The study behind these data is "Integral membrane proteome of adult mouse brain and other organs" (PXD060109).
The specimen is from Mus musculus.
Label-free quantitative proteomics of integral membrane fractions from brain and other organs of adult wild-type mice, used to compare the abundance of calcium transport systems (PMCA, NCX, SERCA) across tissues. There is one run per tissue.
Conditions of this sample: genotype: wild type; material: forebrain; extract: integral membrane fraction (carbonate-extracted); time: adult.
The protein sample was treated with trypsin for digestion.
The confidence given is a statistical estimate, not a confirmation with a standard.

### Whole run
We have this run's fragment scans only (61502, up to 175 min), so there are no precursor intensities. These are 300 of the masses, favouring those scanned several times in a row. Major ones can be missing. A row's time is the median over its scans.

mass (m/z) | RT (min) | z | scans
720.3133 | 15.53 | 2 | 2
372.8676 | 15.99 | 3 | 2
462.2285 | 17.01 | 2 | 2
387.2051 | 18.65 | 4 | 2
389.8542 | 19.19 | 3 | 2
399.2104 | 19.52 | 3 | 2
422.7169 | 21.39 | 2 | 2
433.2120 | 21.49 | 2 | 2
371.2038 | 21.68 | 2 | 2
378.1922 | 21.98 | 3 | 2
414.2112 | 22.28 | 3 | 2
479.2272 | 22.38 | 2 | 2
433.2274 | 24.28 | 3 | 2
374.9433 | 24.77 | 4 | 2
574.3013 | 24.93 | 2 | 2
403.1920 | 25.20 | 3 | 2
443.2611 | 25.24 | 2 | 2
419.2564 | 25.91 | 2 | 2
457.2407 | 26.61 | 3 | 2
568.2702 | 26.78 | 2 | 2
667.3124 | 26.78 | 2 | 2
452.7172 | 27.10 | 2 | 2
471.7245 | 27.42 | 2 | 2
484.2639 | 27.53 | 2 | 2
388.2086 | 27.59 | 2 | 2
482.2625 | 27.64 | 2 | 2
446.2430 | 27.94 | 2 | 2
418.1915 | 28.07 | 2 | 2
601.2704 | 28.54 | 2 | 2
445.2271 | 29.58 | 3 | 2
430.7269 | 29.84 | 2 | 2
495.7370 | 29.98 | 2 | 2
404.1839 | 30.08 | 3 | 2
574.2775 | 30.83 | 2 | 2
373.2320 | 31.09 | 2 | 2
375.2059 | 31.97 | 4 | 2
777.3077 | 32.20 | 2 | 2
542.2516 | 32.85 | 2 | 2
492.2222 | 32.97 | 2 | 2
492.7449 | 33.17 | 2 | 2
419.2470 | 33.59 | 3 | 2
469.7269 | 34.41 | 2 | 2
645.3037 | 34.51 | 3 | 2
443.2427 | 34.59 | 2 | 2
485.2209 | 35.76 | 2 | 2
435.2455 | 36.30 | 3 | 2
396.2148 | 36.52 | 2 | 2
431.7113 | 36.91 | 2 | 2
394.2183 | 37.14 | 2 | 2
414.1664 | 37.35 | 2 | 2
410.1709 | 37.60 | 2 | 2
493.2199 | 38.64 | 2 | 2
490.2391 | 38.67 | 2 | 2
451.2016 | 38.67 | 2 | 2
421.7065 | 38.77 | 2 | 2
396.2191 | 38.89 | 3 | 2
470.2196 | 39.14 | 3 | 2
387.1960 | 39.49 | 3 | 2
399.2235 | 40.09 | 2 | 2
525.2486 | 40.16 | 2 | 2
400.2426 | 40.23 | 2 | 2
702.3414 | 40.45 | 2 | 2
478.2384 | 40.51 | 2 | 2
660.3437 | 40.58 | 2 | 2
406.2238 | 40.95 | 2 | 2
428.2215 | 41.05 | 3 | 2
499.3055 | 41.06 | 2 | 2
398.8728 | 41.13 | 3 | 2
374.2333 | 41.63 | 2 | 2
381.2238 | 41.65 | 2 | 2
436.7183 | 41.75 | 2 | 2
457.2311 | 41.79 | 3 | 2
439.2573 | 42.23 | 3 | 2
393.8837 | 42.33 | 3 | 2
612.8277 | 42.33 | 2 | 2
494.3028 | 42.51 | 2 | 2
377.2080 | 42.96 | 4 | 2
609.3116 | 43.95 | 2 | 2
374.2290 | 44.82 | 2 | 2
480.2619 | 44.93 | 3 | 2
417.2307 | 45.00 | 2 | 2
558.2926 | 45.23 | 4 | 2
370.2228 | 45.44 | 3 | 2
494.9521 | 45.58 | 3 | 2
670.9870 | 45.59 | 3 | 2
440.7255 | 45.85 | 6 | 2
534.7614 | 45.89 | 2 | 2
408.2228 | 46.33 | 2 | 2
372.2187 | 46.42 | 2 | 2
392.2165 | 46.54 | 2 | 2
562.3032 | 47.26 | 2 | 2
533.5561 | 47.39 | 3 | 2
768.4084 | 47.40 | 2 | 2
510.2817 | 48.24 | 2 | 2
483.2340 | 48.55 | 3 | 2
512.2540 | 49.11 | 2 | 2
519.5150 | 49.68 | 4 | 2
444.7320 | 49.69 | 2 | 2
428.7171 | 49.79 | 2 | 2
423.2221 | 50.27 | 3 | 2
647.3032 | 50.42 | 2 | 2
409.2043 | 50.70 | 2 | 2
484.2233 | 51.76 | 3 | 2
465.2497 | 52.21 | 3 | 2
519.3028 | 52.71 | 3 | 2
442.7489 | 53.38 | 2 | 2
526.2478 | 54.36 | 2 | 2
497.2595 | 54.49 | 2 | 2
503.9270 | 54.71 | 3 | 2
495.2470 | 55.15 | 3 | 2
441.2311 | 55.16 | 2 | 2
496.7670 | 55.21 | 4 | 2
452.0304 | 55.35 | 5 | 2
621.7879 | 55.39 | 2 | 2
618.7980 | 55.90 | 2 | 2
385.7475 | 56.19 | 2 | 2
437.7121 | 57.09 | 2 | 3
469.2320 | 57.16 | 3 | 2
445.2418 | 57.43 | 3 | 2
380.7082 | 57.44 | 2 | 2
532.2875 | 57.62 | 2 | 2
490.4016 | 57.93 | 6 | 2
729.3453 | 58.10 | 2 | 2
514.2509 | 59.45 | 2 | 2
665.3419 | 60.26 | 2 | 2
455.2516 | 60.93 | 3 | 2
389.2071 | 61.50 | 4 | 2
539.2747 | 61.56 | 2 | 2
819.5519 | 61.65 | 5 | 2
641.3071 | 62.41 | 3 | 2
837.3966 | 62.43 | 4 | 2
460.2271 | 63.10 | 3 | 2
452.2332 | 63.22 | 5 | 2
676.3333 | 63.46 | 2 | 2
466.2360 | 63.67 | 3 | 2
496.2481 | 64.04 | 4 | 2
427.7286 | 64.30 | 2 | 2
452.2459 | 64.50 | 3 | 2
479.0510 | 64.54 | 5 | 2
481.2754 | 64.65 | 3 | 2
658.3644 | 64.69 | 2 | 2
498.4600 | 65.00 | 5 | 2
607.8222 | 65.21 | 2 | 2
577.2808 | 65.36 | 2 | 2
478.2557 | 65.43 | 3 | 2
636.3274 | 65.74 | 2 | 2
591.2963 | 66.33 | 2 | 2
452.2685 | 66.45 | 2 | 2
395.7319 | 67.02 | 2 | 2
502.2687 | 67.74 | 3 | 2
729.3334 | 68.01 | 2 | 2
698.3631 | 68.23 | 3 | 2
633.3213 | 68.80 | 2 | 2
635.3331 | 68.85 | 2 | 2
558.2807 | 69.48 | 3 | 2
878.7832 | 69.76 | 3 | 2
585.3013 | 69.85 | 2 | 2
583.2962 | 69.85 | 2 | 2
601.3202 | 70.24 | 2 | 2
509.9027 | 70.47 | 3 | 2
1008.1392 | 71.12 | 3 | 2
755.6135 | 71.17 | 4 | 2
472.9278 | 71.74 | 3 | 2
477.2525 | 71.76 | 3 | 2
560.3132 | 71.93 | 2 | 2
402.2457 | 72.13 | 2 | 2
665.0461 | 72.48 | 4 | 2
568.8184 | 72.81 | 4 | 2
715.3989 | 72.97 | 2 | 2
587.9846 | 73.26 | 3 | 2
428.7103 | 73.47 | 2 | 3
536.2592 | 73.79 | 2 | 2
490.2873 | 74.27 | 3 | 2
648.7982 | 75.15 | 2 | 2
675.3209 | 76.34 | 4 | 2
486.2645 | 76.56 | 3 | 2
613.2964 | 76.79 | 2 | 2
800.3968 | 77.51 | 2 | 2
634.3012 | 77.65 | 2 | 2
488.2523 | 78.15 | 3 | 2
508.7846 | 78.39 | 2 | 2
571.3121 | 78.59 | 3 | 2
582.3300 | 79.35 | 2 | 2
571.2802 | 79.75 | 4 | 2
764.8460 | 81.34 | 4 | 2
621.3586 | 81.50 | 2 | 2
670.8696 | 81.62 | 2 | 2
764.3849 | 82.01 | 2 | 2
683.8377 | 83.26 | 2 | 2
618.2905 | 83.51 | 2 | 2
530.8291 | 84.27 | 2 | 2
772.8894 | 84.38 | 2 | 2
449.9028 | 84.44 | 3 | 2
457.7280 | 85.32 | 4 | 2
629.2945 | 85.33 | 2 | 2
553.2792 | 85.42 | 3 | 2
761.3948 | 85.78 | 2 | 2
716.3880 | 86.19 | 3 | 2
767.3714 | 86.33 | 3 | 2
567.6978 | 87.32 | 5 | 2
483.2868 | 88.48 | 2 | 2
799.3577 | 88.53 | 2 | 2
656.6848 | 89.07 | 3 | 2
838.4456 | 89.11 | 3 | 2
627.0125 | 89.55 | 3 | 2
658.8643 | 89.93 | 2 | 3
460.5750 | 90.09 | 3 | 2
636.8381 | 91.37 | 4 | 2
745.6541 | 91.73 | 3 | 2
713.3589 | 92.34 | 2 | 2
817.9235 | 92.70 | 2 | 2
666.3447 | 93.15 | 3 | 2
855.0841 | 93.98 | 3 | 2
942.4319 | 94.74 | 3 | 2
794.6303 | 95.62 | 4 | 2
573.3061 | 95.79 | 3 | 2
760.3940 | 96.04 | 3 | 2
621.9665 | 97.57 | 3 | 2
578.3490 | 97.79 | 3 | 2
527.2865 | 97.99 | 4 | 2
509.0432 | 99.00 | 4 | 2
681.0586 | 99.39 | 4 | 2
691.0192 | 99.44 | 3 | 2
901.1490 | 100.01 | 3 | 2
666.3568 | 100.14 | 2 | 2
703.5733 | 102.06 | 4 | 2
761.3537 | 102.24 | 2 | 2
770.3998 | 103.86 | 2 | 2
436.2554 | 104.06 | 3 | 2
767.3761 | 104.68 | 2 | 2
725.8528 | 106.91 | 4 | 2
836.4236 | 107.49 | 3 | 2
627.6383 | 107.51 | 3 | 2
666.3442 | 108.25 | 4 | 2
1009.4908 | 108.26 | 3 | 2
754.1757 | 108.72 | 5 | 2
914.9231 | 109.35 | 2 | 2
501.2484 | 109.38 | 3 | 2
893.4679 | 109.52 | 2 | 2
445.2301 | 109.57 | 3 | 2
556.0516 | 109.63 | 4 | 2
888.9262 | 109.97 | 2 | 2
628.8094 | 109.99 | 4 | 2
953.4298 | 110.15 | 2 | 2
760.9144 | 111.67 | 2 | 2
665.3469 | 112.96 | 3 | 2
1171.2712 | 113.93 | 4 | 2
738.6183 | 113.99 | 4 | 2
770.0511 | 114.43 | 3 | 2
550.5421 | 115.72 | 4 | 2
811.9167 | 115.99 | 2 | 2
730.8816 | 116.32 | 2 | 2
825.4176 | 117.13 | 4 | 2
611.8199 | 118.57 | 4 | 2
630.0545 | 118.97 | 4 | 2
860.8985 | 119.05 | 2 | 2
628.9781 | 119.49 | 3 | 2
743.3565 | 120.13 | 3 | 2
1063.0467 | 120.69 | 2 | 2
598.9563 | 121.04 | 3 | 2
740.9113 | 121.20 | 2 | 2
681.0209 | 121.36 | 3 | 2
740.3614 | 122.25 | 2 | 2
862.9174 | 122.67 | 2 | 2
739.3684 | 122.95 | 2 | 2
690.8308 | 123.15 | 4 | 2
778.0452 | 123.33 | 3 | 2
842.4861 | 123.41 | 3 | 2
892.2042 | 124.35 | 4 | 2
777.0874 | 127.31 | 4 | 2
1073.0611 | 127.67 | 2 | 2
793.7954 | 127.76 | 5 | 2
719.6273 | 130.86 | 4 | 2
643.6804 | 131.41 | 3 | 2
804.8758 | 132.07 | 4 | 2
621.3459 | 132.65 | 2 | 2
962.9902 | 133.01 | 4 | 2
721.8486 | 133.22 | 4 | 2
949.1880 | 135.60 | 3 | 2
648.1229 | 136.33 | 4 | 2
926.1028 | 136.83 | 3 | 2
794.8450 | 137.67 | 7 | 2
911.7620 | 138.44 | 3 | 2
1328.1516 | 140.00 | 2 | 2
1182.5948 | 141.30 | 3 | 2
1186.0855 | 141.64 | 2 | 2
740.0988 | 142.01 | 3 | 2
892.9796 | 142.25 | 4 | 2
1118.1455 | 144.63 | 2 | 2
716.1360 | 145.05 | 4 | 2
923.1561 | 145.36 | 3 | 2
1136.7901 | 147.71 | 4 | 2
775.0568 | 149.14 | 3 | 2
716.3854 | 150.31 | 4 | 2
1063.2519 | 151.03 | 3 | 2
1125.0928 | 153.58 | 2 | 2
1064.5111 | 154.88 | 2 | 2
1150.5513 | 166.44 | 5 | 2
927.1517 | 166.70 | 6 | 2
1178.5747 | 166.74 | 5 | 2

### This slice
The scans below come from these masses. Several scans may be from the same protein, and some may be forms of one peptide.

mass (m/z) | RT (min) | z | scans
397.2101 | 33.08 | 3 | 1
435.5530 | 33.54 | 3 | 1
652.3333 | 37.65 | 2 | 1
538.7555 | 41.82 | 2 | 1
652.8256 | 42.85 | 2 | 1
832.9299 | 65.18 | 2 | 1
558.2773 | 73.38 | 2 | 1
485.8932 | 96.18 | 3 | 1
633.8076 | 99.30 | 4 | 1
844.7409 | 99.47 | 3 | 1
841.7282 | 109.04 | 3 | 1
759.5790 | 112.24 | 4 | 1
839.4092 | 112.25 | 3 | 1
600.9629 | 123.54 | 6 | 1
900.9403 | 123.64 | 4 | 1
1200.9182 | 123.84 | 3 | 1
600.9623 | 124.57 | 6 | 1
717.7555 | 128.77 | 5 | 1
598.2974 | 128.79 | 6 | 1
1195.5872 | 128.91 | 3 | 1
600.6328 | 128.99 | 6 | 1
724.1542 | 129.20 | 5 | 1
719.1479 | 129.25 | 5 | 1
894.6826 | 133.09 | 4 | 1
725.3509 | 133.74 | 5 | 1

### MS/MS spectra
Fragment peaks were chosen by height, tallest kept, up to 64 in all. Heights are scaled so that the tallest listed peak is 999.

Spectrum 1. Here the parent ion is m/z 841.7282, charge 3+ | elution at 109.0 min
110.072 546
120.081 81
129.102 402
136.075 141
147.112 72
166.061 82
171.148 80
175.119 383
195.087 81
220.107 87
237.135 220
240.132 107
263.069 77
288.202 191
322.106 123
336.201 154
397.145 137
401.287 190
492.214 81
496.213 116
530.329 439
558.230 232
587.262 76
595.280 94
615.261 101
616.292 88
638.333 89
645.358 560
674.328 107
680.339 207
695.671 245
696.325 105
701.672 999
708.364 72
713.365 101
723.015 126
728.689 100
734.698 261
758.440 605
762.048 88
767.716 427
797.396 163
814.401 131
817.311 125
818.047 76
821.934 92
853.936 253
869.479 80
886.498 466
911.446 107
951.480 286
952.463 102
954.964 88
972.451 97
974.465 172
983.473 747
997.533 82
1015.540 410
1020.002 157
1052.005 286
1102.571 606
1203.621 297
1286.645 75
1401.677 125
Sequences that fit: {"AC[+47.9847]VVHGSDLKDM[+15.9949]TSEQLDEILR": "highly likely"}
Labelled peaks: 110.072 [imm(H)], 175.119 [y1], 195.087 [int HG], 237.135 [int VH], 263.069 [int DM[+15.9949]], 288.202 [y2], 322.106 [b3], 336.201 [int VVH], 397.145 [int HGSD], 401.287 [y3], 492.214 [int KDM[+15.9949]T], 530.329 [y4], 558.230 [b5], 587.262 [b11^2+], 615.261 [b6], 645.358 [y5], 734.698 [y19^3+], 758.440 [y6], 767.716 [y20^3+], 797.396 [y13^2+], 817.311 [b8], 818.047 [y21^3+], 821.934 [y14-64^2+], 853.936 [y14^2+], 869.479 [y7-17], 886.498 [y7], 911.446 [y15^2+], 951.480 [y17-64^2+], 954.964 [y16^2+], 974.465 [y17-18^2+], 983.473 [y17^2+], 997.533 [y8-18], 1015.540 [y8], 1020.002 [y18-64^2+], 1052.005 [y18^2+], 1102.571 [y9], 1203.621 [y10], 1401.677 [y12-64]

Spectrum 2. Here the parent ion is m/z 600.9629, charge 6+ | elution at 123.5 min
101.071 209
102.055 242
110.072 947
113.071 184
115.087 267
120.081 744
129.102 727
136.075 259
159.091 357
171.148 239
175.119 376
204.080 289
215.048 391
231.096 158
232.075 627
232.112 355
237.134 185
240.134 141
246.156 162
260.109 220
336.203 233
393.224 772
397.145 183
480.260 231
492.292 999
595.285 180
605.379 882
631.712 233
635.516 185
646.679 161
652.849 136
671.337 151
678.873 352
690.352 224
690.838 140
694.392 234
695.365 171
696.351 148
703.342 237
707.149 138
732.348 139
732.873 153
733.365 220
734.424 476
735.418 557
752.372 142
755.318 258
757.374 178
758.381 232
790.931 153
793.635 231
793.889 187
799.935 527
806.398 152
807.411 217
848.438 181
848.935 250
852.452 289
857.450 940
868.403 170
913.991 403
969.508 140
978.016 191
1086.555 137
Sequences that fit: {"AC[+57.0215]VVHGSDLKDM[+15.9949]TSEQLDEILRDHTEIVFAR": "highly likely"}
Labelled peaks: 101.071 [imm(Q)], 102.055 [imm(E)], 110.072 [imm(H)], 120.081 [imm(F)], 175.119 [y1], 204.080 [a2], 231.096 [int TE], 232.075 [b2], 237.134 [int VH], 246.156 [y2], 336.203 [int VVH], 393.224 [y3], 397.145 [int HGSD], 492.292 [y4], 605.379 [y5], 678.873 [y11^2+], 695.365 [y17^3+], 734.424 [y6], 735.418 [y12^2+], 790.931 [y13-18^2+], 799.935 [y13^2+], 848.438 [y14-18^2+], 848.935 [y14-17^2+], 857.450 [y14^2+], 913.991 [y15^2+], 969.508 [y16-17^2+], 978.016 [y16^2+]

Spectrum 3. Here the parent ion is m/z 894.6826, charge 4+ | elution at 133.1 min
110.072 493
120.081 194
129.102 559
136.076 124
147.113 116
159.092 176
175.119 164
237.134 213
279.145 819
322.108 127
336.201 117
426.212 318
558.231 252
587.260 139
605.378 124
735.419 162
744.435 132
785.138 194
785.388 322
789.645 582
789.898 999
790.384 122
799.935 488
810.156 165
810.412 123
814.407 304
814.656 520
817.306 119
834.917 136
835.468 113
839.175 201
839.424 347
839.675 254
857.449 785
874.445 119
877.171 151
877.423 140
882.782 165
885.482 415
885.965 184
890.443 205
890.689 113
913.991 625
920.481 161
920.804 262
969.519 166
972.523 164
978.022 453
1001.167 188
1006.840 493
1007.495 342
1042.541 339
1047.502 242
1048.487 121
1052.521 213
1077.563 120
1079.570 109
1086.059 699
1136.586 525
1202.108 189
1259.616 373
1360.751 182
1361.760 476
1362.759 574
Compared with scan 2, the neutral mass is about 25.03 Da lighter. The peaks in common include scan 2's y1, y5, y12^2+, y13^2+, y14^2+, y15^2+ and y16^2+.
Sequences that fit: {"AC[+47.9847]VVHGSDLKDMTSEQLDEILRDHTEIVFAR": "highly likely"}
Labelled peaks: 110.072 [imm(H)], 120.081 [imm(F)], 175.119 [y1], 237.134 [int VH], 322.108 [b3], 336.201 [int VVH], 558.231 [b5], 587.260 [b11^2+], 605.378 [y5], 735.419 [y12^2+], 799.935 [y13^2+], 814.407 [y28^4+], 814.656 [y28^4+ isotope], 817.306 [b8], 835.468 [y7], 839.175 [y29^4+], 839.424 [y29^4+ isotope], 839.675 [y29^4+ 2nd isotope], 857.449 [y14^2+], 882.782 [y22^3+], 913.991 [y15^2+], 920.481 [y23^3+], 969.519 [y16-17^2+], 972.523 [y8], 978.022 [y16^2+], 1006.840 [y26^3+], 1042.541 [y17^2+], 1052.521 [y27^3+], 1086.059 [y18^2+], 1136.586 [y19^2+], 1202.108 [y20^2+], 1259.616 [y21^2+]

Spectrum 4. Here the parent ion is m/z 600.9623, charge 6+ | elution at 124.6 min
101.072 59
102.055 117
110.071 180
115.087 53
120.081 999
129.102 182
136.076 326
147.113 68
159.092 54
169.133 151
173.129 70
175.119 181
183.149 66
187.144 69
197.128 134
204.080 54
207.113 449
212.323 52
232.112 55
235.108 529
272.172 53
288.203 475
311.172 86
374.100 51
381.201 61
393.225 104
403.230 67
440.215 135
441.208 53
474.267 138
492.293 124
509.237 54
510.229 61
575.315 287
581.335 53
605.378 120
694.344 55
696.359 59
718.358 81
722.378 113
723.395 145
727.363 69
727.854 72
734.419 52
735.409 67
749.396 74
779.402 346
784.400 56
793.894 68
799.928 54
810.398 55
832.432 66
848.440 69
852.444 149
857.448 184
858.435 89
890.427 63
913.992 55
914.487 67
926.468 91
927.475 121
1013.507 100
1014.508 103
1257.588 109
Same precursor as scan 2. Recurring here: that scan's y3, y4, y5, y6, y12^2+, y13^2+, y14^2+ and y15^2+.
Sequences that fit: {"AC[+57.0215]VVHGSDLKDM[+15.9949]TSEQLDEILRDHTEIVFAR": "highly likely"}
Labelled peaks: 101.072 [imm(Q)], 102.055 [imm(E)], 110.071 [imm(H)], 120.081 [imm(F)], 175.119 [y1], 204.080 [a2], 393.225 [y3], 492.293 [y4], 605.378 [y5], 734.419 [y6], 735.409 [y12^2+], 799.928 [y13^2+], 848.440 [y14-18^2+], 857.448 [y14^2+], 913.992 [y15^2+], 914.487 [y15^2+ isotope], 1257.588 [b22^2+]

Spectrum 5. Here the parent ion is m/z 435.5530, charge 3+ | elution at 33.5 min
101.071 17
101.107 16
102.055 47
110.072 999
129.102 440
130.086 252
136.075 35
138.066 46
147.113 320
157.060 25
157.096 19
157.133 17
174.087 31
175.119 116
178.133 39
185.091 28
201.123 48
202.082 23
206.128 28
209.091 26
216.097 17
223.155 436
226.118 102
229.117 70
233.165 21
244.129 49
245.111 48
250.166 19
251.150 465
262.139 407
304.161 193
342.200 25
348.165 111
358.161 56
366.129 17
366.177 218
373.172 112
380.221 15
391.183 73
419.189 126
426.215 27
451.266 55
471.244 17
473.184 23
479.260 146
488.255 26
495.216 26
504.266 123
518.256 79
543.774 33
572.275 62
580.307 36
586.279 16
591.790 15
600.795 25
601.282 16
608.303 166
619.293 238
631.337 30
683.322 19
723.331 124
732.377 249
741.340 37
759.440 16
Sequences that fit: {"NSQTDKLVN[+0.9840]ER": "highly likely"}
Labelled peaks: 101.071 [imm(Q)], 101.107 [imm(K)], 102.055 [imm(E)], 174.087 [a2], 175.119 [y1], 202.082 [b2], 304.161 [y2], 380.221 [y6^2+], 419.189 [y3], 479.260 [y8-18^2+], 488.255 [y8^2+], 518.256 [y4], 543.774 [y9-17^2+], 631.337 [y5], 759.440 [y6]

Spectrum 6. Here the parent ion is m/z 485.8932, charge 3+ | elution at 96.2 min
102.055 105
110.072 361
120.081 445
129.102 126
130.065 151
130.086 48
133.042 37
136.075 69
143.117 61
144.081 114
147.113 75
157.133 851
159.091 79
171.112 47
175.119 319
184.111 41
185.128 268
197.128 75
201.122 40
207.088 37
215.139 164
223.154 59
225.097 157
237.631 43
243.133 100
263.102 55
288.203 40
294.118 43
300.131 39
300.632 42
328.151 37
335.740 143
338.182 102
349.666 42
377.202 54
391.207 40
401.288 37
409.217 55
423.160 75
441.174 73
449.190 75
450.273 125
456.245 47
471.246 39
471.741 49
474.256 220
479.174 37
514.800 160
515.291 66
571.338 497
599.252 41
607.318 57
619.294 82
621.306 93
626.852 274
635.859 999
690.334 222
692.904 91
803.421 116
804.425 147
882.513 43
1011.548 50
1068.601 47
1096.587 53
Sequences that fit: {"FDTDELNFPTEK": "highly likely"}
Labelled peaks: 102.055 [imm(E)], 120.081 [imm(F)], 129.102 [y1-18], 130.086 [y1-17], 147.113 [y1], 237.631 [y4^2+], 263.102 [b2], 377.202 [y3], 456.245 [y4-18], 474.256 [y4], 479.174 [b4]

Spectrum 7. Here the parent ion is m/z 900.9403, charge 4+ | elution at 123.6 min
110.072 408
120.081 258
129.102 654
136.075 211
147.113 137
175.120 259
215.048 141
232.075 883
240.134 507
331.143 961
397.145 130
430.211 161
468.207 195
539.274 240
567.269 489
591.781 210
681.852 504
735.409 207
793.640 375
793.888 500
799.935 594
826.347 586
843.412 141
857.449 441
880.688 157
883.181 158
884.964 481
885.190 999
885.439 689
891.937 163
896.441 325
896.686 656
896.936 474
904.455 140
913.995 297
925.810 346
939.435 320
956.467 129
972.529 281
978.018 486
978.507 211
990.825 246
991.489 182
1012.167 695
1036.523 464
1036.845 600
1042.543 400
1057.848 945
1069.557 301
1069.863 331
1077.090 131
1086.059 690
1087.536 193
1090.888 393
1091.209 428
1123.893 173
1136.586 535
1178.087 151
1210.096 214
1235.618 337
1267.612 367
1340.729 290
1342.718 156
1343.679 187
The same neutral mass as scan 2, in a different charge state and at about the same time. Shared peaks include scan 2's b2, y1, y12^2+, y13^2+, y14^2+, y15^2+ and y16^2+.
Sequences that fit: {"AC[+57.0215]VVHGSDLKDM[+15.9949]TSEQLDEILRDHTEIVFAR": "almost certain"}
Labelled peaks: 110.072 [imm(H)], 120.081 [imm(F)], 175.120 [y1], 232.075 [b2], 331.143 [b3], 397.145 [int HGSD], 430.211 [b4], 539.274 [a5], 567.269 [b5], 591.781 [b11^2+], 735.409 [y12^2+], 799.935 [y13^2+], 826.347 [b8], 857.449 [y14^2+], 883.181 [y30^4+], 896.441 [parent-18^4+], 896.686 [parent-17^4+], 896.936 [parent-17^4+ isotope], 913.995 [y15^2+], 925.810 [y23^3+], 939.435 [b9], 972.529 [y8], 978.018 [y16^2+], 1012.167 [y26^3+], 1042.543 [y17^2+], 1057.848 [y27^3+], 1069.557 [y9-18], 1086.059 [y18^2+], 1087.536 [y9], 1090.888 [y28^3+], 1123.893 [y29^3+], 1136.586 [y19^2+], 1210.096 [y20^2+], 1235.618 [y21-64^2+], 1267.612 [y21^2+]

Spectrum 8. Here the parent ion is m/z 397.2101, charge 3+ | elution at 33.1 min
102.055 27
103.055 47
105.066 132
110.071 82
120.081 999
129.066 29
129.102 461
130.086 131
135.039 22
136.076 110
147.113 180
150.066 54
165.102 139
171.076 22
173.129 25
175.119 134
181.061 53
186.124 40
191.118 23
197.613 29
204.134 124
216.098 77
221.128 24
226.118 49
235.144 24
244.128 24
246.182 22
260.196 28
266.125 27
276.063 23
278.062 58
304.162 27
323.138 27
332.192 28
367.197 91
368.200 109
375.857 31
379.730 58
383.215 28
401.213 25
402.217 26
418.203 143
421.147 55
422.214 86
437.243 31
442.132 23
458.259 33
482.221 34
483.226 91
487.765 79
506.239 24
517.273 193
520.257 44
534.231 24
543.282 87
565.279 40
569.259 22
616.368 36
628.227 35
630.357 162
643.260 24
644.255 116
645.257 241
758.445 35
Sequences that fit: {"SQTDKLVNER": "almost certain"}
Labelled peaks: 102.055 [imm(E)], 175.119 [y1], 216.098 [b2], 304.162 [y2], 368.200 [y9^3+], 379.730 [y6^2+], 418.203 [y3], 437.243 [y7^2+], 487.765 [y8^2+], 517.273 [y4], 543.282 [y9-17^2+], 630.357 [y5], 758.445 [y6]

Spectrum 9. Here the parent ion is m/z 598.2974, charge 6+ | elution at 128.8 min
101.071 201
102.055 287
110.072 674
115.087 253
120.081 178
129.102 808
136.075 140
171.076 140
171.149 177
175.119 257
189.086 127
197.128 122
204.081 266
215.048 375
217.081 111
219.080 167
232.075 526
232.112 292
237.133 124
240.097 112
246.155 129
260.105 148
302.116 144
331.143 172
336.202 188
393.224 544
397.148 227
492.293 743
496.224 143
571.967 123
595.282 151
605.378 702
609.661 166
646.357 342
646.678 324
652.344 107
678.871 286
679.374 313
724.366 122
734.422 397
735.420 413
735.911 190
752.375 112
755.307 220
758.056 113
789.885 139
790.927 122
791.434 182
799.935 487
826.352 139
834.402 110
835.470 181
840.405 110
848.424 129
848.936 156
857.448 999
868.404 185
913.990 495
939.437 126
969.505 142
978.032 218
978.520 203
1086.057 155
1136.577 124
Relative to scan 3, this peptide measures about 9.04 Da heavier. Shared peaks include that scan's y7, y12^2+, y13^2+, y14^2+, y15^2+, y16^2+, y18^2+ and y19^2+. Shifted by that mass: scan 3's b3 to 331.143, b8 to 826.352.
Sequences that fit: {"AC[+57.0215]VVHGSDLKDMTSEQLDEILRDHTEIVFAR": "almost certain"}
Labelled peaks: 101.071 [imm(Q)], 102.055 [imm(E)], 110.072 [imm(H)], 120.081 [imm(F)], 171.076 [int TS-18], 175.119 [y1], 189.086 [int TS], 204.081 [a2], 217.081 [int SE], 232.075 [b2], 232.112 [int C[+57.0215]V-28], 237.133 [int VH], 246.155 [y2], 260.105 [int C[+57.0215]V], 331.143 [b3], 336.202 [int VVH], 393.224 [y3], 397.148 [int HGSD], 492.293 [y4], 571.967 [y14^3+], 605.378 [y5], 609.661 [y15^3+], 652.344 [y16^3+], 678.871 [y11^2+], 679.374 [y11^2+ isotope], 724.366 [y18^3+], 734.422 [y6], 735.420 [y12^2+], 758.056 [y19^3+], 790.927 [y13-18^2+], 791.434 [y13-18^2+ isotope], 799.935 [y13^2+], 826.352 [b8], 835.470 [y7], 848.936 [y14-17^2+], 857.448 [y14^2+], 913.990 [y15^2+], 939.437 [b9], 969.505 [y16-17^2+], 978.032 [y16^2+], 1086.057 [y18^2+], 1136.577 [y19^2+]

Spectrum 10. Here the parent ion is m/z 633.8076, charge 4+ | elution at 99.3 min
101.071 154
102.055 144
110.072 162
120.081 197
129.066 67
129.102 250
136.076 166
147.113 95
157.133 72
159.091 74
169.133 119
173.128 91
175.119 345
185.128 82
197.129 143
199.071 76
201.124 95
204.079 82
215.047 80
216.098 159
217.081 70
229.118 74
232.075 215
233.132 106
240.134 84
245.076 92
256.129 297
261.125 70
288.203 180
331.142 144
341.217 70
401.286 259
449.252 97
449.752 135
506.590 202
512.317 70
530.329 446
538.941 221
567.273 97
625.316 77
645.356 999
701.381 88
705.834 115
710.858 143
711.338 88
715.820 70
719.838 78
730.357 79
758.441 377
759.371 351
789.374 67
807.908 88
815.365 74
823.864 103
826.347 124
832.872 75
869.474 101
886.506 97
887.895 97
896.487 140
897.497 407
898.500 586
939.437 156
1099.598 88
Against scan 1, this peptide measures about 9.04 Da heavier. The peaks in common include scan 1's y1, y2, y3, y4, y5, y6 and y7. Shifted by that mass: that scan's b3 to 331.142, b5 to 567.273, b8 to 826.347.
Sequences that fit: {"AC[+57.0215]VVHGSDLKDM[+15.9949]TSEQLDEILR": "almost certain"}
Labelled peaks: 101.071 [imm(Q)], 102.055 [imm(E)], 110.072 [imm(H)], 175.119 [y1], 199.071 [int SE-18], 201.124 [int DL-28], 204.079 [a2], 217.081 [int SE], 229.118 [int DL], 232.075 [b2], 245.076 [int DE], 288.203 [y2], 331.142 [b3], 401.286 [y3], 512.317 [y4-18], 530.329 [y4], 567.273 [b5], 645.356 [y5], 715.820 [b13^2+], 758.441 [y6], 823.864 [b15^2+], 826.347 [b8], 869.474 [y7-17], 886.506 [y7], 887.895 [b16^2+], 939.437 [b9]

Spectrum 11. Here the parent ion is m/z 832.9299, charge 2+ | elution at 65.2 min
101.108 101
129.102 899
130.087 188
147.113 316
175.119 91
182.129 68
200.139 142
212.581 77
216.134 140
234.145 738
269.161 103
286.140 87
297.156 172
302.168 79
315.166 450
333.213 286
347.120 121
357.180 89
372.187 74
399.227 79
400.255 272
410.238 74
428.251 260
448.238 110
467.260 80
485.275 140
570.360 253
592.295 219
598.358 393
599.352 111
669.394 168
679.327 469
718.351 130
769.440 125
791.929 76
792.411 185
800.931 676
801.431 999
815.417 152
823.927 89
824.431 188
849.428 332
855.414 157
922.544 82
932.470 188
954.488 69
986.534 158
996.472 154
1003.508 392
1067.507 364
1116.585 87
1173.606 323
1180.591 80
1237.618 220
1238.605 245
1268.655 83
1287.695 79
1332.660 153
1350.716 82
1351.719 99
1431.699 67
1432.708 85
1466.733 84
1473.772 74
Sequences that fit: {"KADIGIAM[+15.9949]GISGSDVSK": "almost certain"}
Labelled peaks: 101.108 [a1], 129.102 [y1-18], 130.087 [y1-17], 147.113 [y1], 182.129 [b2-18], 200.139 [b2], 216.134 [y2-18], 234.145 [y2], 286.140 [int DIG], 297.156 [b3-18], 315.166 [b3], 333.213 [y3], 347.120 [int SGSD], 357.180 [int ADIG], 399.227 [int DIGI], 400.255 [a4], 410.238 [b4-18], 428.251 [b4], 448.238 [y4], 467.260 [b5-18], 485.275 [b5], 570.360 [a6], 592.295 [y6], 598.358 [b6], 669.394 [b7], 679.327 [y7], 792.411 [y8], 800.931 [parent-64^2+], 801.431 [parent-64^2+ isotope], 823.927 [parent-18^2+], 824.431 [parent-17^2+], 849.428 [y9], 932.470 [y10-64], 986.534 [b10], 996.472 [y10], 1003.508 [y11-64], 1067.507 [y11], 1116.585 [y12-64], 1173.606 [y13-64], 1180.591 [y12], 1237.618 [y13], 1268.655 [b14-64], 1332.660 [b14], 1350.716 [y14], 1351.719 [y14 isotope], 1431.699 [b15], 1432.708 [b15 isotope]

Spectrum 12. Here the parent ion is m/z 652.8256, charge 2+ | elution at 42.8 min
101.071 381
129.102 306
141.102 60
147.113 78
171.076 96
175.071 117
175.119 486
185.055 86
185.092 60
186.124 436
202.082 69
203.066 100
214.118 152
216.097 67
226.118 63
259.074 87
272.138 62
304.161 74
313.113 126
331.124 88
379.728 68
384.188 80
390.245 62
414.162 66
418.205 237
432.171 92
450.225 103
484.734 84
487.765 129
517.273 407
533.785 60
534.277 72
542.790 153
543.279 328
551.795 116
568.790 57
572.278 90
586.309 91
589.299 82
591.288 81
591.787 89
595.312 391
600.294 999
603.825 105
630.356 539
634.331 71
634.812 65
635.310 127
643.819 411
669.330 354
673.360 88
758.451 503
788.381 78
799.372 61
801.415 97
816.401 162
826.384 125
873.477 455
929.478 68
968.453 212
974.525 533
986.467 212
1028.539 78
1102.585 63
Against scan 8, this peptide measures about 115.03 Da heavier. Shared peaks include that scan's y1, y2, y3, y4, y5, y6, y6^2+ and y8^2+. Shifted by that mass: scan 8's b2 to 331.124 (b3 here).
Sequences that fit: {"N[+0.9840]SQTDKLVNER": "almost certain"}
Labelled peaks: 101.071 [imm(Q)], 175.071 [a2], 175.119 [y1], 185.055 [b2-18], 186.124 [int VN-28], 203.066 [b2], 214.118 [int VN], 216.097 [int SQ], 304.161 [y2], 313.113 [b3-18], 331.124 [b3], 379.728 [y6^2+], 414.162 [b4-18], 418.205 [y3], 432.171 [b4], 487.765 [y8^2+], 517.273 [y4], 542.790 [y9-18^2+], 543.279 [y9-17^2+], 551.795 [y9^2+], 586.309 [y10-18^2+], 595.312 [y10^2+], 630.356 [y5], 643.819 [parent-18^2+], 758.451 [y6], 788.381 [b7], 873.477 [y7], 974.525 [y8], 1102.585 [y9]

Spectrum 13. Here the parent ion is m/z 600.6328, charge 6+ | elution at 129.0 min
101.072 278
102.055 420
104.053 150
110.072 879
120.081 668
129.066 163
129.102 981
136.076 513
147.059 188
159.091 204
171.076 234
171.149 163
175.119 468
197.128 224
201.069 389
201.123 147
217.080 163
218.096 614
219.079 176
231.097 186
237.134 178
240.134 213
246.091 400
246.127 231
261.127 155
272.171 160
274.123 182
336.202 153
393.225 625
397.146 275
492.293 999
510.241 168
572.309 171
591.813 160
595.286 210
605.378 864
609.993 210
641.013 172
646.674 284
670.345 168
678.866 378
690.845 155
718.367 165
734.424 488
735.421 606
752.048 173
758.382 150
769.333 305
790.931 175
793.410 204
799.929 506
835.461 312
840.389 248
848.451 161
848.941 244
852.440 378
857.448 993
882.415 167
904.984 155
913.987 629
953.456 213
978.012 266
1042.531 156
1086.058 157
Sequences that fit: no reliable match

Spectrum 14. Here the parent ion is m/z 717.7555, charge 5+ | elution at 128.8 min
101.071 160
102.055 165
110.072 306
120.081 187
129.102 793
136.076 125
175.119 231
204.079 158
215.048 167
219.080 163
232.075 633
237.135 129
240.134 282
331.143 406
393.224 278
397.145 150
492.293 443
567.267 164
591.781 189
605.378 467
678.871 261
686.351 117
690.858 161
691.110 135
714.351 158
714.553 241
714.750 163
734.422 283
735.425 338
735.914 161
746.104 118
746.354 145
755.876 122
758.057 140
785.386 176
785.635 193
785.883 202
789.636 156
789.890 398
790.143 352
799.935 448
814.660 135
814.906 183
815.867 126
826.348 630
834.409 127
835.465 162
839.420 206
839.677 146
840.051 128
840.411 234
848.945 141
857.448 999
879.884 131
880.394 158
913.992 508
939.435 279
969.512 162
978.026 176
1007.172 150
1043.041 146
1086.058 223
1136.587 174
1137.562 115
The same neutral mass as scan 9, in a different charge state and at about the same time. Recurring here: scan 9's y11^2+, y13^2+, y14^2+, y15^2+, y16^2+, y18^2+, y19^2+ and y19^3+.
Sequences that fit: {"AC[+57.0215]VVHGSDLKDMTSEQLDEILRDHTEIVFAR": "almost certain"}
Labelled peaks: 101.071 [imm(Q)], 102.055 [imm(E)], 110.072 [imm(H)], 120.081 [imm(F)], 175.119 [y1], 204.079 [a2], 232.075 [b2], 237.135 [int VH], 331.143 [b3], 393.224 [y3], 397.145 [int HGSD], 492.293 [y4], 567.267 [b5], 591.781 [b11^2+], 605.378 [y5], 678.871 [y11^2+], 714.351 [parent-17^5+], 714.553 [parent-17^5+ isotope], 714.750 [parent-17^5+ 2nd isotope], 734.422 [y6], 758.057 [y19^3+], 799.935 [y13^2+], 815.867 [b15^2+], 826.348 [b8], 835.465 [y7], 857.448 [y14^2+], 913.992 [y15^2+], 939.435 [b9], 969.512 [y16-17^2+], 978.026 [y16^2+], 1086.058 [y18^2+], 1136.587 [y19^2+]

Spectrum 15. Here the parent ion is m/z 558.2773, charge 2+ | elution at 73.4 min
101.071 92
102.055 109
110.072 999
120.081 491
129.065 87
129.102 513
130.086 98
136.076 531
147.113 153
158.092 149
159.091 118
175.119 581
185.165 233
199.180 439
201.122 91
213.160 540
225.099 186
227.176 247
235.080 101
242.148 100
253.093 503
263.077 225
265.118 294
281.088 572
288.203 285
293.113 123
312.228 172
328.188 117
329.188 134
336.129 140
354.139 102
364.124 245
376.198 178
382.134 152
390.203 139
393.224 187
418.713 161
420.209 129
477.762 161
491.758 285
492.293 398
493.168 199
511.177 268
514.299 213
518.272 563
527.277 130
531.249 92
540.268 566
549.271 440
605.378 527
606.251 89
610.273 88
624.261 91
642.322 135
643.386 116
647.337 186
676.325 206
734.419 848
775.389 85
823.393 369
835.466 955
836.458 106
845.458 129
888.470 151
Relative to scan 9, the neutral mass is about 2469.20 Da lighter. Recurring here: that scan's y1, y3, y4, y5, y6 and y7.
Sequences that fit: {"[+27.9949]-DHTEIVFAR": "highly likely"}
Labelled peaks: 102.055 [imm(E)], 110.072 [imm(H)], 120.081 [imm(F)], 158.092 [y1-17], 175.119 [y1], 185.165 [int IV-28], 213.160 [int IV], 253.093 [a2], 263.077 [b2-18], 281.088 [b2], 354.139 [a3], 364.124 [b3-18], 376.198 [y3-17], 382.134 [b3], 393.224 [y3], 477.762 [y8-18^2+], 492.293 [y4], 493.168 [b4-18], 511.177 [b4], 549.271 [parent-18^2+], 605.378 [y5], 606.251 [b5-18], 624.261 [b5], 734.419 [y6], 835.466 [y7]

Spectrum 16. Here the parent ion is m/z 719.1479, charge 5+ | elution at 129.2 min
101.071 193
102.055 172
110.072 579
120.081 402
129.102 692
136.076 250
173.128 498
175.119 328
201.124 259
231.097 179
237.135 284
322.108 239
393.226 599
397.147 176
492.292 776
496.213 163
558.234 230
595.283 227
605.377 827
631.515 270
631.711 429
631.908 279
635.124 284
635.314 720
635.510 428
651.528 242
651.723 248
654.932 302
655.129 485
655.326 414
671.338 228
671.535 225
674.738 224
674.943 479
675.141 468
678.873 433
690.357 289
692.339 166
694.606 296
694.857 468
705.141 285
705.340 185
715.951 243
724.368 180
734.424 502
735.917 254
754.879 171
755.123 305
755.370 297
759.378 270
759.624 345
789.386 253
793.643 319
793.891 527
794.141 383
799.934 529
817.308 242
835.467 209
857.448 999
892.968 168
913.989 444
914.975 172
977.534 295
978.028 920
Compared with scan 4, this peptide measures about 9.03 Da lighter. Shared peaks include that scan's y1, y3, y4, y5, y6, y13^2+, y14^2+ and y15^2+.
Sequences that fit: {"AC[+47.9847]VVHGSDLKDM[+15.9949]TSEQLDEILRDHTEIVFAR": "highly likely"}
Labelled peaks: 101.071 [imm(Q)], 102.055 [imm(E)], 110.072 [imm(H)], 120.081 [imm(F)], 175.119 [y1], 322.108 [b3], 393.226 [y3], 397.147 [int HGSD], 492.292 [y4], 558.234 [b5], 605.377 [y5], 674.738 [y29^5+], 674.943 [y29^5+ isotope], 675.141 [y29^5+ 2nd isotope], 678.873 [y11^2+], 724.368 [y18^3+], 734.424 [y6], 799.934 [y13^2+], 817.308 [b8], 835.467 [y7], 857.448 [y14^2+], 913.989 [y15^2+], 978.028 [y16^2+]

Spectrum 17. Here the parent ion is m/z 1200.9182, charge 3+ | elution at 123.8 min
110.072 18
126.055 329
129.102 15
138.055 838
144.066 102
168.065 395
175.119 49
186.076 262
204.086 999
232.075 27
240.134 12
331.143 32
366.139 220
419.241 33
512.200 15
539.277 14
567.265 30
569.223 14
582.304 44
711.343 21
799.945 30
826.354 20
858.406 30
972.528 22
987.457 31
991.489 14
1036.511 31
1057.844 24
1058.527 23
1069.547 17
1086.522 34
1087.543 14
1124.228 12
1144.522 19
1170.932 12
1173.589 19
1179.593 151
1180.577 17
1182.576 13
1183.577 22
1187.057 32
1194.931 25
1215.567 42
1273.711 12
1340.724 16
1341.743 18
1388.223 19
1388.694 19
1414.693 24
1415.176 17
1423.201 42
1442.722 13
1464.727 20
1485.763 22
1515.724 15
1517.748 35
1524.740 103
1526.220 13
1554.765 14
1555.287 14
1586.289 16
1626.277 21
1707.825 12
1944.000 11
The same neutral mass as scan 7, at another charge and at about the same time. Recurring here: scan 7's b2, b3, b5, b8, y1, y8, y9 and y13^2+.
Sequences that fit: {"AC[+57.0215]VVHGSDLKDM[+15.9949]TSEQLDEILRDHTEIVFAR": "highly likely"}
Labelled peaks: 110.072 [imm(H)], 175.119 [y1], 232.075 [b2], 331.143 [b3], 539.277 [a5], 567.265 [b5], 799.945 [y13^2+], 826.354 [b8], 972.528 [y8], 1069.547 [y9-18], 1087.543 [y9], 1179.593 [parent-64^3+], 1182.576 [b11], 1194.931 [parent-18^3+], 1388.223 [y23^2+], 1517.748 [y26^2+], 1586.289 [y27^2+]

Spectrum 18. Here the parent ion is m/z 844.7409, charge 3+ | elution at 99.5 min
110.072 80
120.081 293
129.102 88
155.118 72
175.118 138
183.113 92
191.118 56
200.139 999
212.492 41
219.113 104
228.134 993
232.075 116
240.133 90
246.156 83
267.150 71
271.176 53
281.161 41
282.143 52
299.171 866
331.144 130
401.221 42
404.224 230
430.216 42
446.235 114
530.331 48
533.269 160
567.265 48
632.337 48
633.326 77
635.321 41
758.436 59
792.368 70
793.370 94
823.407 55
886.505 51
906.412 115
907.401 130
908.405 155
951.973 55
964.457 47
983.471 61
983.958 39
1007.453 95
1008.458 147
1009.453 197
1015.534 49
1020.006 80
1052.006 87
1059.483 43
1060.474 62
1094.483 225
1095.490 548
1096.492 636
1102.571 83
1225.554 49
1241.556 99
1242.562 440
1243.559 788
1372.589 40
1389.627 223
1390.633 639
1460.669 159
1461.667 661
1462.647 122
The same neutral mass as scan 10, at another charge and at about the same time. The peaks in common include scan 10's b2, b3, b5, y1, y4, y6 and y7.
Sequences that fit: {"AC[+57.0215]VVHGSDLKDM[+15.9949]TSEQLDEILR": "highly likely"}
Labelled peaks: 110.072 [imm(H)], 175.118 [y1], 232.075 [b2], 271.176 [y2-17], 331.144 [b3], 430.216 [b4], 530.331 [y4], 567.265 [b5], 758.436 [y6], 823.407 [parent-64^3+], 886.505 [y7], 983.471 [y17^2+], 1015.534 [y8], 1020.006 [y18-64^2+], 1052.006 [y18^2+], 1102.571 [y9]
Likely co-fragmented peptide: NIAFFSTNC[+57.0215]VEGTAR (2+, m/z 843.90): 228.134 [b2], 246.156 [y2], 299.171 [b3], 404.224 [y4], 533.269 [y5], 632.337 [y6], 792.368 [y7], 906.412 [y8], 1007.453 [y9], 1094.483 [y10], 1241.556 [y11]

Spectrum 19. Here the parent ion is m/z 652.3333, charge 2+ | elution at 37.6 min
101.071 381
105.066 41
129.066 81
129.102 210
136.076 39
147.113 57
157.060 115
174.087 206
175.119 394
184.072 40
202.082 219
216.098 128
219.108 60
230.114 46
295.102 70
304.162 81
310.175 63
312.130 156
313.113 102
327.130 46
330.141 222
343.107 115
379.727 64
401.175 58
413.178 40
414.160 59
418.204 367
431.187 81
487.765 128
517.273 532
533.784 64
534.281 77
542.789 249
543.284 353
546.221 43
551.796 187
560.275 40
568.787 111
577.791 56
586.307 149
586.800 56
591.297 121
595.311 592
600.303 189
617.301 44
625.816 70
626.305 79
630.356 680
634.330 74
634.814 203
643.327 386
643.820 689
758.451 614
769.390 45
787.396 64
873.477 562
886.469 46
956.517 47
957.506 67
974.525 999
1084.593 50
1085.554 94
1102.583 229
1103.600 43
Compared with scan 12, the neutral mass is about 0.98 Da lighter. Shared peaks include that scan's y6, y6^2+, y7, y8, y8^2+, y9, y9^2+ and y10^2+. Shifted by that mass: that scan's b2 to 202.082, b3 to 330.141, b4 to 431.187, b7 to 787.396.
Sequences that fit: {"NSQTDKLVNER": "almost certain"}
Labelled peaks: 101.071 [imm(Q)], 174.087 [a2], 175.119 [y1], 184.072 [b2-18], 202.082 [b2], 216.098 [int SQ], 230.114 [int QT], 304.162 [y2], 312.130 [b3-18], 313.113 [b3-17], 330.141 [b3], 379.727 [y6^2+], 401.175 [y3-17], 413.178 [b4-18], 414.160 [b4-17], 418.204 [y3], 431.187 [b4], 487.765 [y8^2+], 517.273 [y4], 542.789 [y9-18^2+], 543.284 [y9-17^2+], 551.796 [y9^2+], 586.307 [y10-18^2+], 586.800 [y10-17^2+], 595.311 [y10^2+], 630.356 [y5], 643.327 [parent-18^2+], 643.820 [parent-17^2+], 758.451 [y6], 769.390 [b7-18], 787.396 [b7], 873.477 [y7], 886.469 [b8], 956.517 [y8-18], 957.506 [y8-17], 974.525 [y8], 1085.554 [y9-17], 1102.583 [y9]

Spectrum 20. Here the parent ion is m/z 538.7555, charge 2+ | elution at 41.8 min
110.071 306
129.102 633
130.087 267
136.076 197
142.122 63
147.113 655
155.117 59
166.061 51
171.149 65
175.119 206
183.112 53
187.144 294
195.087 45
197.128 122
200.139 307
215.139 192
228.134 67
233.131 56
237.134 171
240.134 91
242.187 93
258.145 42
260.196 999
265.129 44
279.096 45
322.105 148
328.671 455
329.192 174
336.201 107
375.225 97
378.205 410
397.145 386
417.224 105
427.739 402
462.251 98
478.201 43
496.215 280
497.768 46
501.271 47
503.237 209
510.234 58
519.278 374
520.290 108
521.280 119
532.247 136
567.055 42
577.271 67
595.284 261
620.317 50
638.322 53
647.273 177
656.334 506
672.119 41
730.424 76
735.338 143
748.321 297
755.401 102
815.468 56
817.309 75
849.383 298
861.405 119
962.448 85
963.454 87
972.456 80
Relative to scan 1, the neutral mass is about 1446.67 Da lighter. Shared peaks include that scan's b3 and b8. Shifted by that mass, divided by the ion's charge: that scan's y18^2+ to 328.671 (y6^2+ here).
Sequences that fit: {"AC[+47.9847]VVHGSDLK": "highly likely"}
Labelled peaks: 110.071 [imm(H)], 129.102 [y1-18], 130.087 [y1-17], 147.113 [y1], 195.087 [int HG], 237.134 [int VH], 242.187 [y2-18], 260.196 [y2], 322.105 [b3], 328.671 [y6^2+], 336.201 [int VVH], 375.225 [y3], 378.205 [y7^2+], 397.145 [int HGSD], 427.739 [y8^2+], 462.251 [y4], 501.271 [y5-18], 503.237 [y9^2+], 519.278 [y5], 638.322 [y6-18], 656.334 [y6], 755.401 [y7], 817.309 [b8]

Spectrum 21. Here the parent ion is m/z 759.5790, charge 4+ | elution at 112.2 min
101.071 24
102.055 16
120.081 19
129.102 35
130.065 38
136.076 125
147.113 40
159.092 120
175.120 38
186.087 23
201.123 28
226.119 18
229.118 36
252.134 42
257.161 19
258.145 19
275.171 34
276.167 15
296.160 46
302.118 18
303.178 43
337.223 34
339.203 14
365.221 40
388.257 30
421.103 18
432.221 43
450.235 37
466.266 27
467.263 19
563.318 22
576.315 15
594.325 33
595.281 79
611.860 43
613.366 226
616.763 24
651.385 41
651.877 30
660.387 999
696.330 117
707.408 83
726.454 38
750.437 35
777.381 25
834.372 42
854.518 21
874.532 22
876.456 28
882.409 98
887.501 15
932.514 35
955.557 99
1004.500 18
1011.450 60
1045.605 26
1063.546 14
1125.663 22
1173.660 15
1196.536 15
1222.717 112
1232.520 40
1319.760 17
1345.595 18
Sequences that fit: {"LDWDDRTTNDLEDSYGQEWTYEQR": "highly likely"}
Labelled peaks: 101.071 [imm(Q)], 102.055 [imm(E)], 136.076 [imm(Y)], 159.092 [imm(W)], 175.120 [y1], 201.123 [a2], 229.118 [b2], 303.178 [y2], 432.221 [y3], 595.281 [y4], 616.763 [b10^2+], 696.330 [y5], 882.409 [y6], 1011.450 [y7], 1196.536 [y9], 1232.520 [b10], 1345.595 [b11]

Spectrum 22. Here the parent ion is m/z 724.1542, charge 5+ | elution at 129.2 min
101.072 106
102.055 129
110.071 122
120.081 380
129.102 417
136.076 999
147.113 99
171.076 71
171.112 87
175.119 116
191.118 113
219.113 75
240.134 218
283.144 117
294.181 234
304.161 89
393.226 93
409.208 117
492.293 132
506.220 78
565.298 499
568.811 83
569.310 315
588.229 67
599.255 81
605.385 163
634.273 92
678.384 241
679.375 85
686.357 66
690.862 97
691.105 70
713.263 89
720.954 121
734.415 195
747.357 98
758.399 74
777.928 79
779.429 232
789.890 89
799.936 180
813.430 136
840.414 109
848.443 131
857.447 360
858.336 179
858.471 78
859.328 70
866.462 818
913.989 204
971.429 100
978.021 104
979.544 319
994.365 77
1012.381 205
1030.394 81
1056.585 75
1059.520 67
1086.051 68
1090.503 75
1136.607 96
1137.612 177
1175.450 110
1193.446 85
Sequences that fit: {"AC[+57.0215]VVH[+15.9949]GSDLKDM[+15.9949]TSEQLDEILRDHTEIVFAR": "less likely"}
Labelled peaks: 101.072 [imm(Q)], 102.055 [imm(E)], 110.071 [imm(H)], 120.081 [imm(F)], 175.119 [y1], 393.226 [y3], 492.293 [y4], 605.385 [y5], 734.415 [y6], 799.936 [y13^2+], 848.443 [y14-18^2+], 857.447 [y14^2+], 913.989 [y15^2+], 978.021 [y16^2+], 1086.051 [y18^2+]

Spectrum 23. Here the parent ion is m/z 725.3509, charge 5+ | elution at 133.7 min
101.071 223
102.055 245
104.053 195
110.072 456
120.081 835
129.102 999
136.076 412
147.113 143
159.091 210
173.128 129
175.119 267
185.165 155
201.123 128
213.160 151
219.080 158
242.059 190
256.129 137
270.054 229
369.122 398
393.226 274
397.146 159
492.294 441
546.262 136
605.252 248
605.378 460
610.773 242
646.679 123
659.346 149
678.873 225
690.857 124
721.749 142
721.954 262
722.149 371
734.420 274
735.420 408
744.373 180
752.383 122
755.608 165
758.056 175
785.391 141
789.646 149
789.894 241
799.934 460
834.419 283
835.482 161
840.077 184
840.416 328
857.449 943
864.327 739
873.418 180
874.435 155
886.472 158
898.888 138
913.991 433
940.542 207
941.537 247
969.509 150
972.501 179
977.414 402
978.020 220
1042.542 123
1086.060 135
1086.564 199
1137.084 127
Compared with scan 2, the neutral mass is about 21.98 Da heavier. Shared peaks include that scan's y5, y6, y11^2+, y12^2+, y13^2+, y14^2+, y15^2+ and y16^2+.
Sequences that fit: {"AC[+57.0215]VVH[+15.9949]GSDLKDMTSEQLDEILRDHTEIVFAR + a sodium ion in place of a proton (+21.982 Da) (site open)": "highly likely"}
Labelled peaks: 101.071 [imm(Q)], 102.055 [imm(E)], 104.053 [imm(M)], 110.072 [imm(H)], 120.081 [imm(F)], 175.119 [y1], 185.165 [int IV-28], 213.160 [int IV], 393.226 [y3], 492.294 [y4], 605.378 [y5], 610.773 [b11^2+], 678.873 [y11^2+], 721.749 [parent-18^5+], 721.954 [parent-17^5+], 722.149 [parent-17^5+ isotope], 734.420 [y6], 735.420 [y12^2+], 758.056 [y19^3+], 799.934 [y13^2+], 840.077 [y21^3+], 840.416 [y21^3+ isotope], 857.449 [y14^2+], 864.327 [b8], 898.888 [b16^2+], 913.991 [y15^2+], 969.509 [y16-17^2+], 977.414 [b9], 978.020 [y16^2+], 1042.542 [y17^2+], 1086.060 [y18^2+], 1086.564 [y18^2+ isotope]

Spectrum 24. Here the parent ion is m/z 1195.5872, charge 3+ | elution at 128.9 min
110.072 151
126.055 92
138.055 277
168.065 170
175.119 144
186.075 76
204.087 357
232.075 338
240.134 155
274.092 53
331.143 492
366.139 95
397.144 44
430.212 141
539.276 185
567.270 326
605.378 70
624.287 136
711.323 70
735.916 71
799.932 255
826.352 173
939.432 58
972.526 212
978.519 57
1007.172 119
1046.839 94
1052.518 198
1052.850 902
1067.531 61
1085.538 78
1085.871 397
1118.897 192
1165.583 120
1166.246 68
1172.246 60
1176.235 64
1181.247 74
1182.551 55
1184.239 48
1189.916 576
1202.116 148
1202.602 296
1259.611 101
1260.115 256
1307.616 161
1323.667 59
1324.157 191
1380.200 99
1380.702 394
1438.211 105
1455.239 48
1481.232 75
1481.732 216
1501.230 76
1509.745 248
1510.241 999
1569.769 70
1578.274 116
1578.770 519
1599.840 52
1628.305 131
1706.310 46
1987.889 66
Same neutral mass as scan 9, in a different charge state and at about the same time. Recurring here: that scan's b2, b3, b8, b9, y1, y5 and y13^2+.
Sequences that fit: {"AC[+57.0215]VVHGSDLKDMTSEQLDEILRDHTEIVFAR": "highly likely"}
Labelled peaks: 110.072 [imm(H)], 175.119 [y1], 232.075 [b2], 331.143 [b3], 397.144 [int HGSD], 430.212 [b4], 539.276 [a5], 567.270 [b5], 605.378 [y5], 624.287 [b6], 711.323 [b7], 799.932 [y13^2+], 826.352 [b8], 939.432 [b9], 972.526 [y8], 1067.531 [b10], 1085.538 [y28^3+], 1182.551 [b11], 1189.916 [parent-17^3+], 1259.611 [y21^2+], 1260.115 [y21^2+ isotope], 1323.667 [y22^2+], 1380.200 [y23^2+], 1481.232 [y25^2+], 1481.732 [y25^2+ isotope], 1501.230 [y26-17^2+], 1509.745 [y26^2+], 1569.769 [y27-17^2+], 1578.274 [y27^2+]

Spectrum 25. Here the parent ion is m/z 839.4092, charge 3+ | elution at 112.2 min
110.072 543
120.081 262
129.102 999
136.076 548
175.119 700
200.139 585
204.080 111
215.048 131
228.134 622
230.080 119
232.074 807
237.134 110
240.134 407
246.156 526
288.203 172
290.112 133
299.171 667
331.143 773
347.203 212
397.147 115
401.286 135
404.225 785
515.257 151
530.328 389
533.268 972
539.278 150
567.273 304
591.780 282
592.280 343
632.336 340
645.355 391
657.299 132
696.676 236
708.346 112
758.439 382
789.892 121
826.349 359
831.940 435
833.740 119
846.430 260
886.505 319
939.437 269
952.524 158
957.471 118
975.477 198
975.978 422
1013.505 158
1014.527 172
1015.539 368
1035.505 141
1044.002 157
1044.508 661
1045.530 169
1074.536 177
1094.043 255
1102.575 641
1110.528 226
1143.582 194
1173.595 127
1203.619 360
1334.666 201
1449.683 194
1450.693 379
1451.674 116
Against scan 18, this peptide measures about 16.00 Da lighter. The peaks in common include that scan's b3, b5, y1, y4, y6, y7, y8 and y9. Moved by the same mass, divided by the ion's charge: that scan's y17^2+ to 975.477, y18^2+ to 1044.002.
Sequences that fit: {"AC[+57.0215]VVHGSDLKDMTSEQLDEILR": "almost certain"}
Labelled peaks: 110.072 [imm(H)], 175.119 [y1], 204.080 [a2], 232.074 [b2], 288.203 [y2], 331.143 [b3], 397.147 [int HGSD], 401.286 [y3], 530.328 [y4], 539.278 [a5], 567.273 [b5], 591.780 [b11^2+], 592.280 [b11^2+ isotope], 645.355 [y5], 657.299 [b12^2+], 758.439 [y6], 826.349 [b8], 833.740 [parent-17^3+], 886.505 [y7], 939.437 [b9], 975.477 [y17^2+], 975.978 [y17^2+ isotope], 1015.539 [y8], 1035.505 [y18-17^2+], 1044.002 [y18^2+], 1102.575 [y9], 1203.619 [y10], 1334.666 [y11], 1449.683 [y12]

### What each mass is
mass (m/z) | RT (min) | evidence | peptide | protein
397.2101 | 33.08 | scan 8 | SQTDKLVNER | Atp1a2
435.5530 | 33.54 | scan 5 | NSQTDKLVN[+0.9840]ER | Atp1a2
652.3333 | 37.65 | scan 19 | NSQTDKLVNER | Atp1a2
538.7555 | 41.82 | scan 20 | AC[+47.9847]VVHGSDLK | Atp1a2 (or a close relative)
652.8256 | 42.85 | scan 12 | N[+0.9840]SQTDKLVNER | Atp1a2
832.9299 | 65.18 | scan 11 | KADIGIAM[+15.9949]GISGSDVSK | Atp1a2
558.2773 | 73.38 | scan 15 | [+27.9949]-DHTEIVFAR | Atp1a2
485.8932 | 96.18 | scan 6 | FDTDELNFPTEK | Atp1a2
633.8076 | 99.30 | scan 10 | AC[+57.0215]VVHGSDLKDM[+15.9949]TSEQLDEILR | Atp1a2
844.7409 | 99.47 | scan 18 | AC[+57.0215]VVHGSDLKDM[+15.9949]TSEQLDEILR | Atp1a2
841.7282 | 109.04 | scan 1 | AC[+47.9847]VVHGSDLKDM[+15.9949]TSEQLDEILR | Atp1a2
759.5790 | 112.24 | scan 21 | LDWDDRTTNDLEDSYGQEWTYEQR | Atp1a2
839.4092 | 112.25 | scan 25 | AC[+57.0215]VVHGSDLKDMTSEQLDEILR | Atp1a2
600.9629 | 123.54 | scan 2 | AC[+57.0215]VVHGSDLKDM[+15.9949]TSEQLDEILRDHTEIVFAR | Atp1a2
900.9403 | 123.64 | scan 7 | AC[+57.0215]VVHGSDLKDM[+15.9949]TSEQLDEILRDHTEIVFAR | Atp1a2
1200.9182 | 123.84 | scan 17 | AC[+57.0215]VVHGSDLKDM[+15.9949]TSEQLDEILRDHTEIVFAR | Atp1a2
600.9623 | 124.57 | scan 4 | AC[+57.0215]VVHGSDLKDM[+15.9949]TSEQLDEILRDHTEIVFAR | Atp1a2
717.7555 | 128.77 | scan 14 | AC[+57.0215]VVHGSDLKDMTSEQLDEILRDHTEIVFAR | Atp1a2
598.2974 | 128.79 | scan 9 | AC[+57.0215]VVHGSDLKDMTSEQLDEILRDHTEIVFAR | Atp1a2
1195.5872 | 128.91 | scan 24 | AC[+57.0215]VVHGSDLKDMTSEQLDEILRDHTEIVFAR | Atp1a2
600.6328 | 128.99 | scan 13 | unlabelled | -
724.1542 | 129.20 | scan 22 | AC[+57.0215]VVH[+15.9949]GSDLKDM[+15.9949]TSEQLDEILRDHTEIVFAR (only a guess) | Atp1a2, if the peptide is right
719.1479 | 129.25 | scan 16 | AC[+47.9847]VVHGSDLKDM[+15.9949]TSEQLDEILRDHTEIVFAR | Atp1a2
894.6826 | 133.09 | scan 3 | AC[+47.9847]VVHGSDLKDMTSEQLDEILRDHTEIVFAR | Atp1a2
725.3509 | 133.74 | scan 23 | AC[+57.0215]VVH[+15.9949]GSDLKDMTSEQLDEILRDHTEIVFAR, carrying a sodium ion in place of a proton (+21.982 Da) at an undetermined site | Atp1a2

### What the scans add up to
- Scans 1, 2, 3, 4, 5, 6, 7, 8, 9, 10, 11, 12, 14, 15, 16, 17, 18, 19, 20, 21, 23, 24 and 25: 9 peptides of Sodium/potassium-transporting ATPase subunit alpha-2 (Atp1a2, Q6PIE5). These scans cover residues 568-579, 659-689, 724-740, 835-845 and 885-908 of its 1020 residues. 1 of the peptides could also come from a close relative. Scan 22 may belong here too.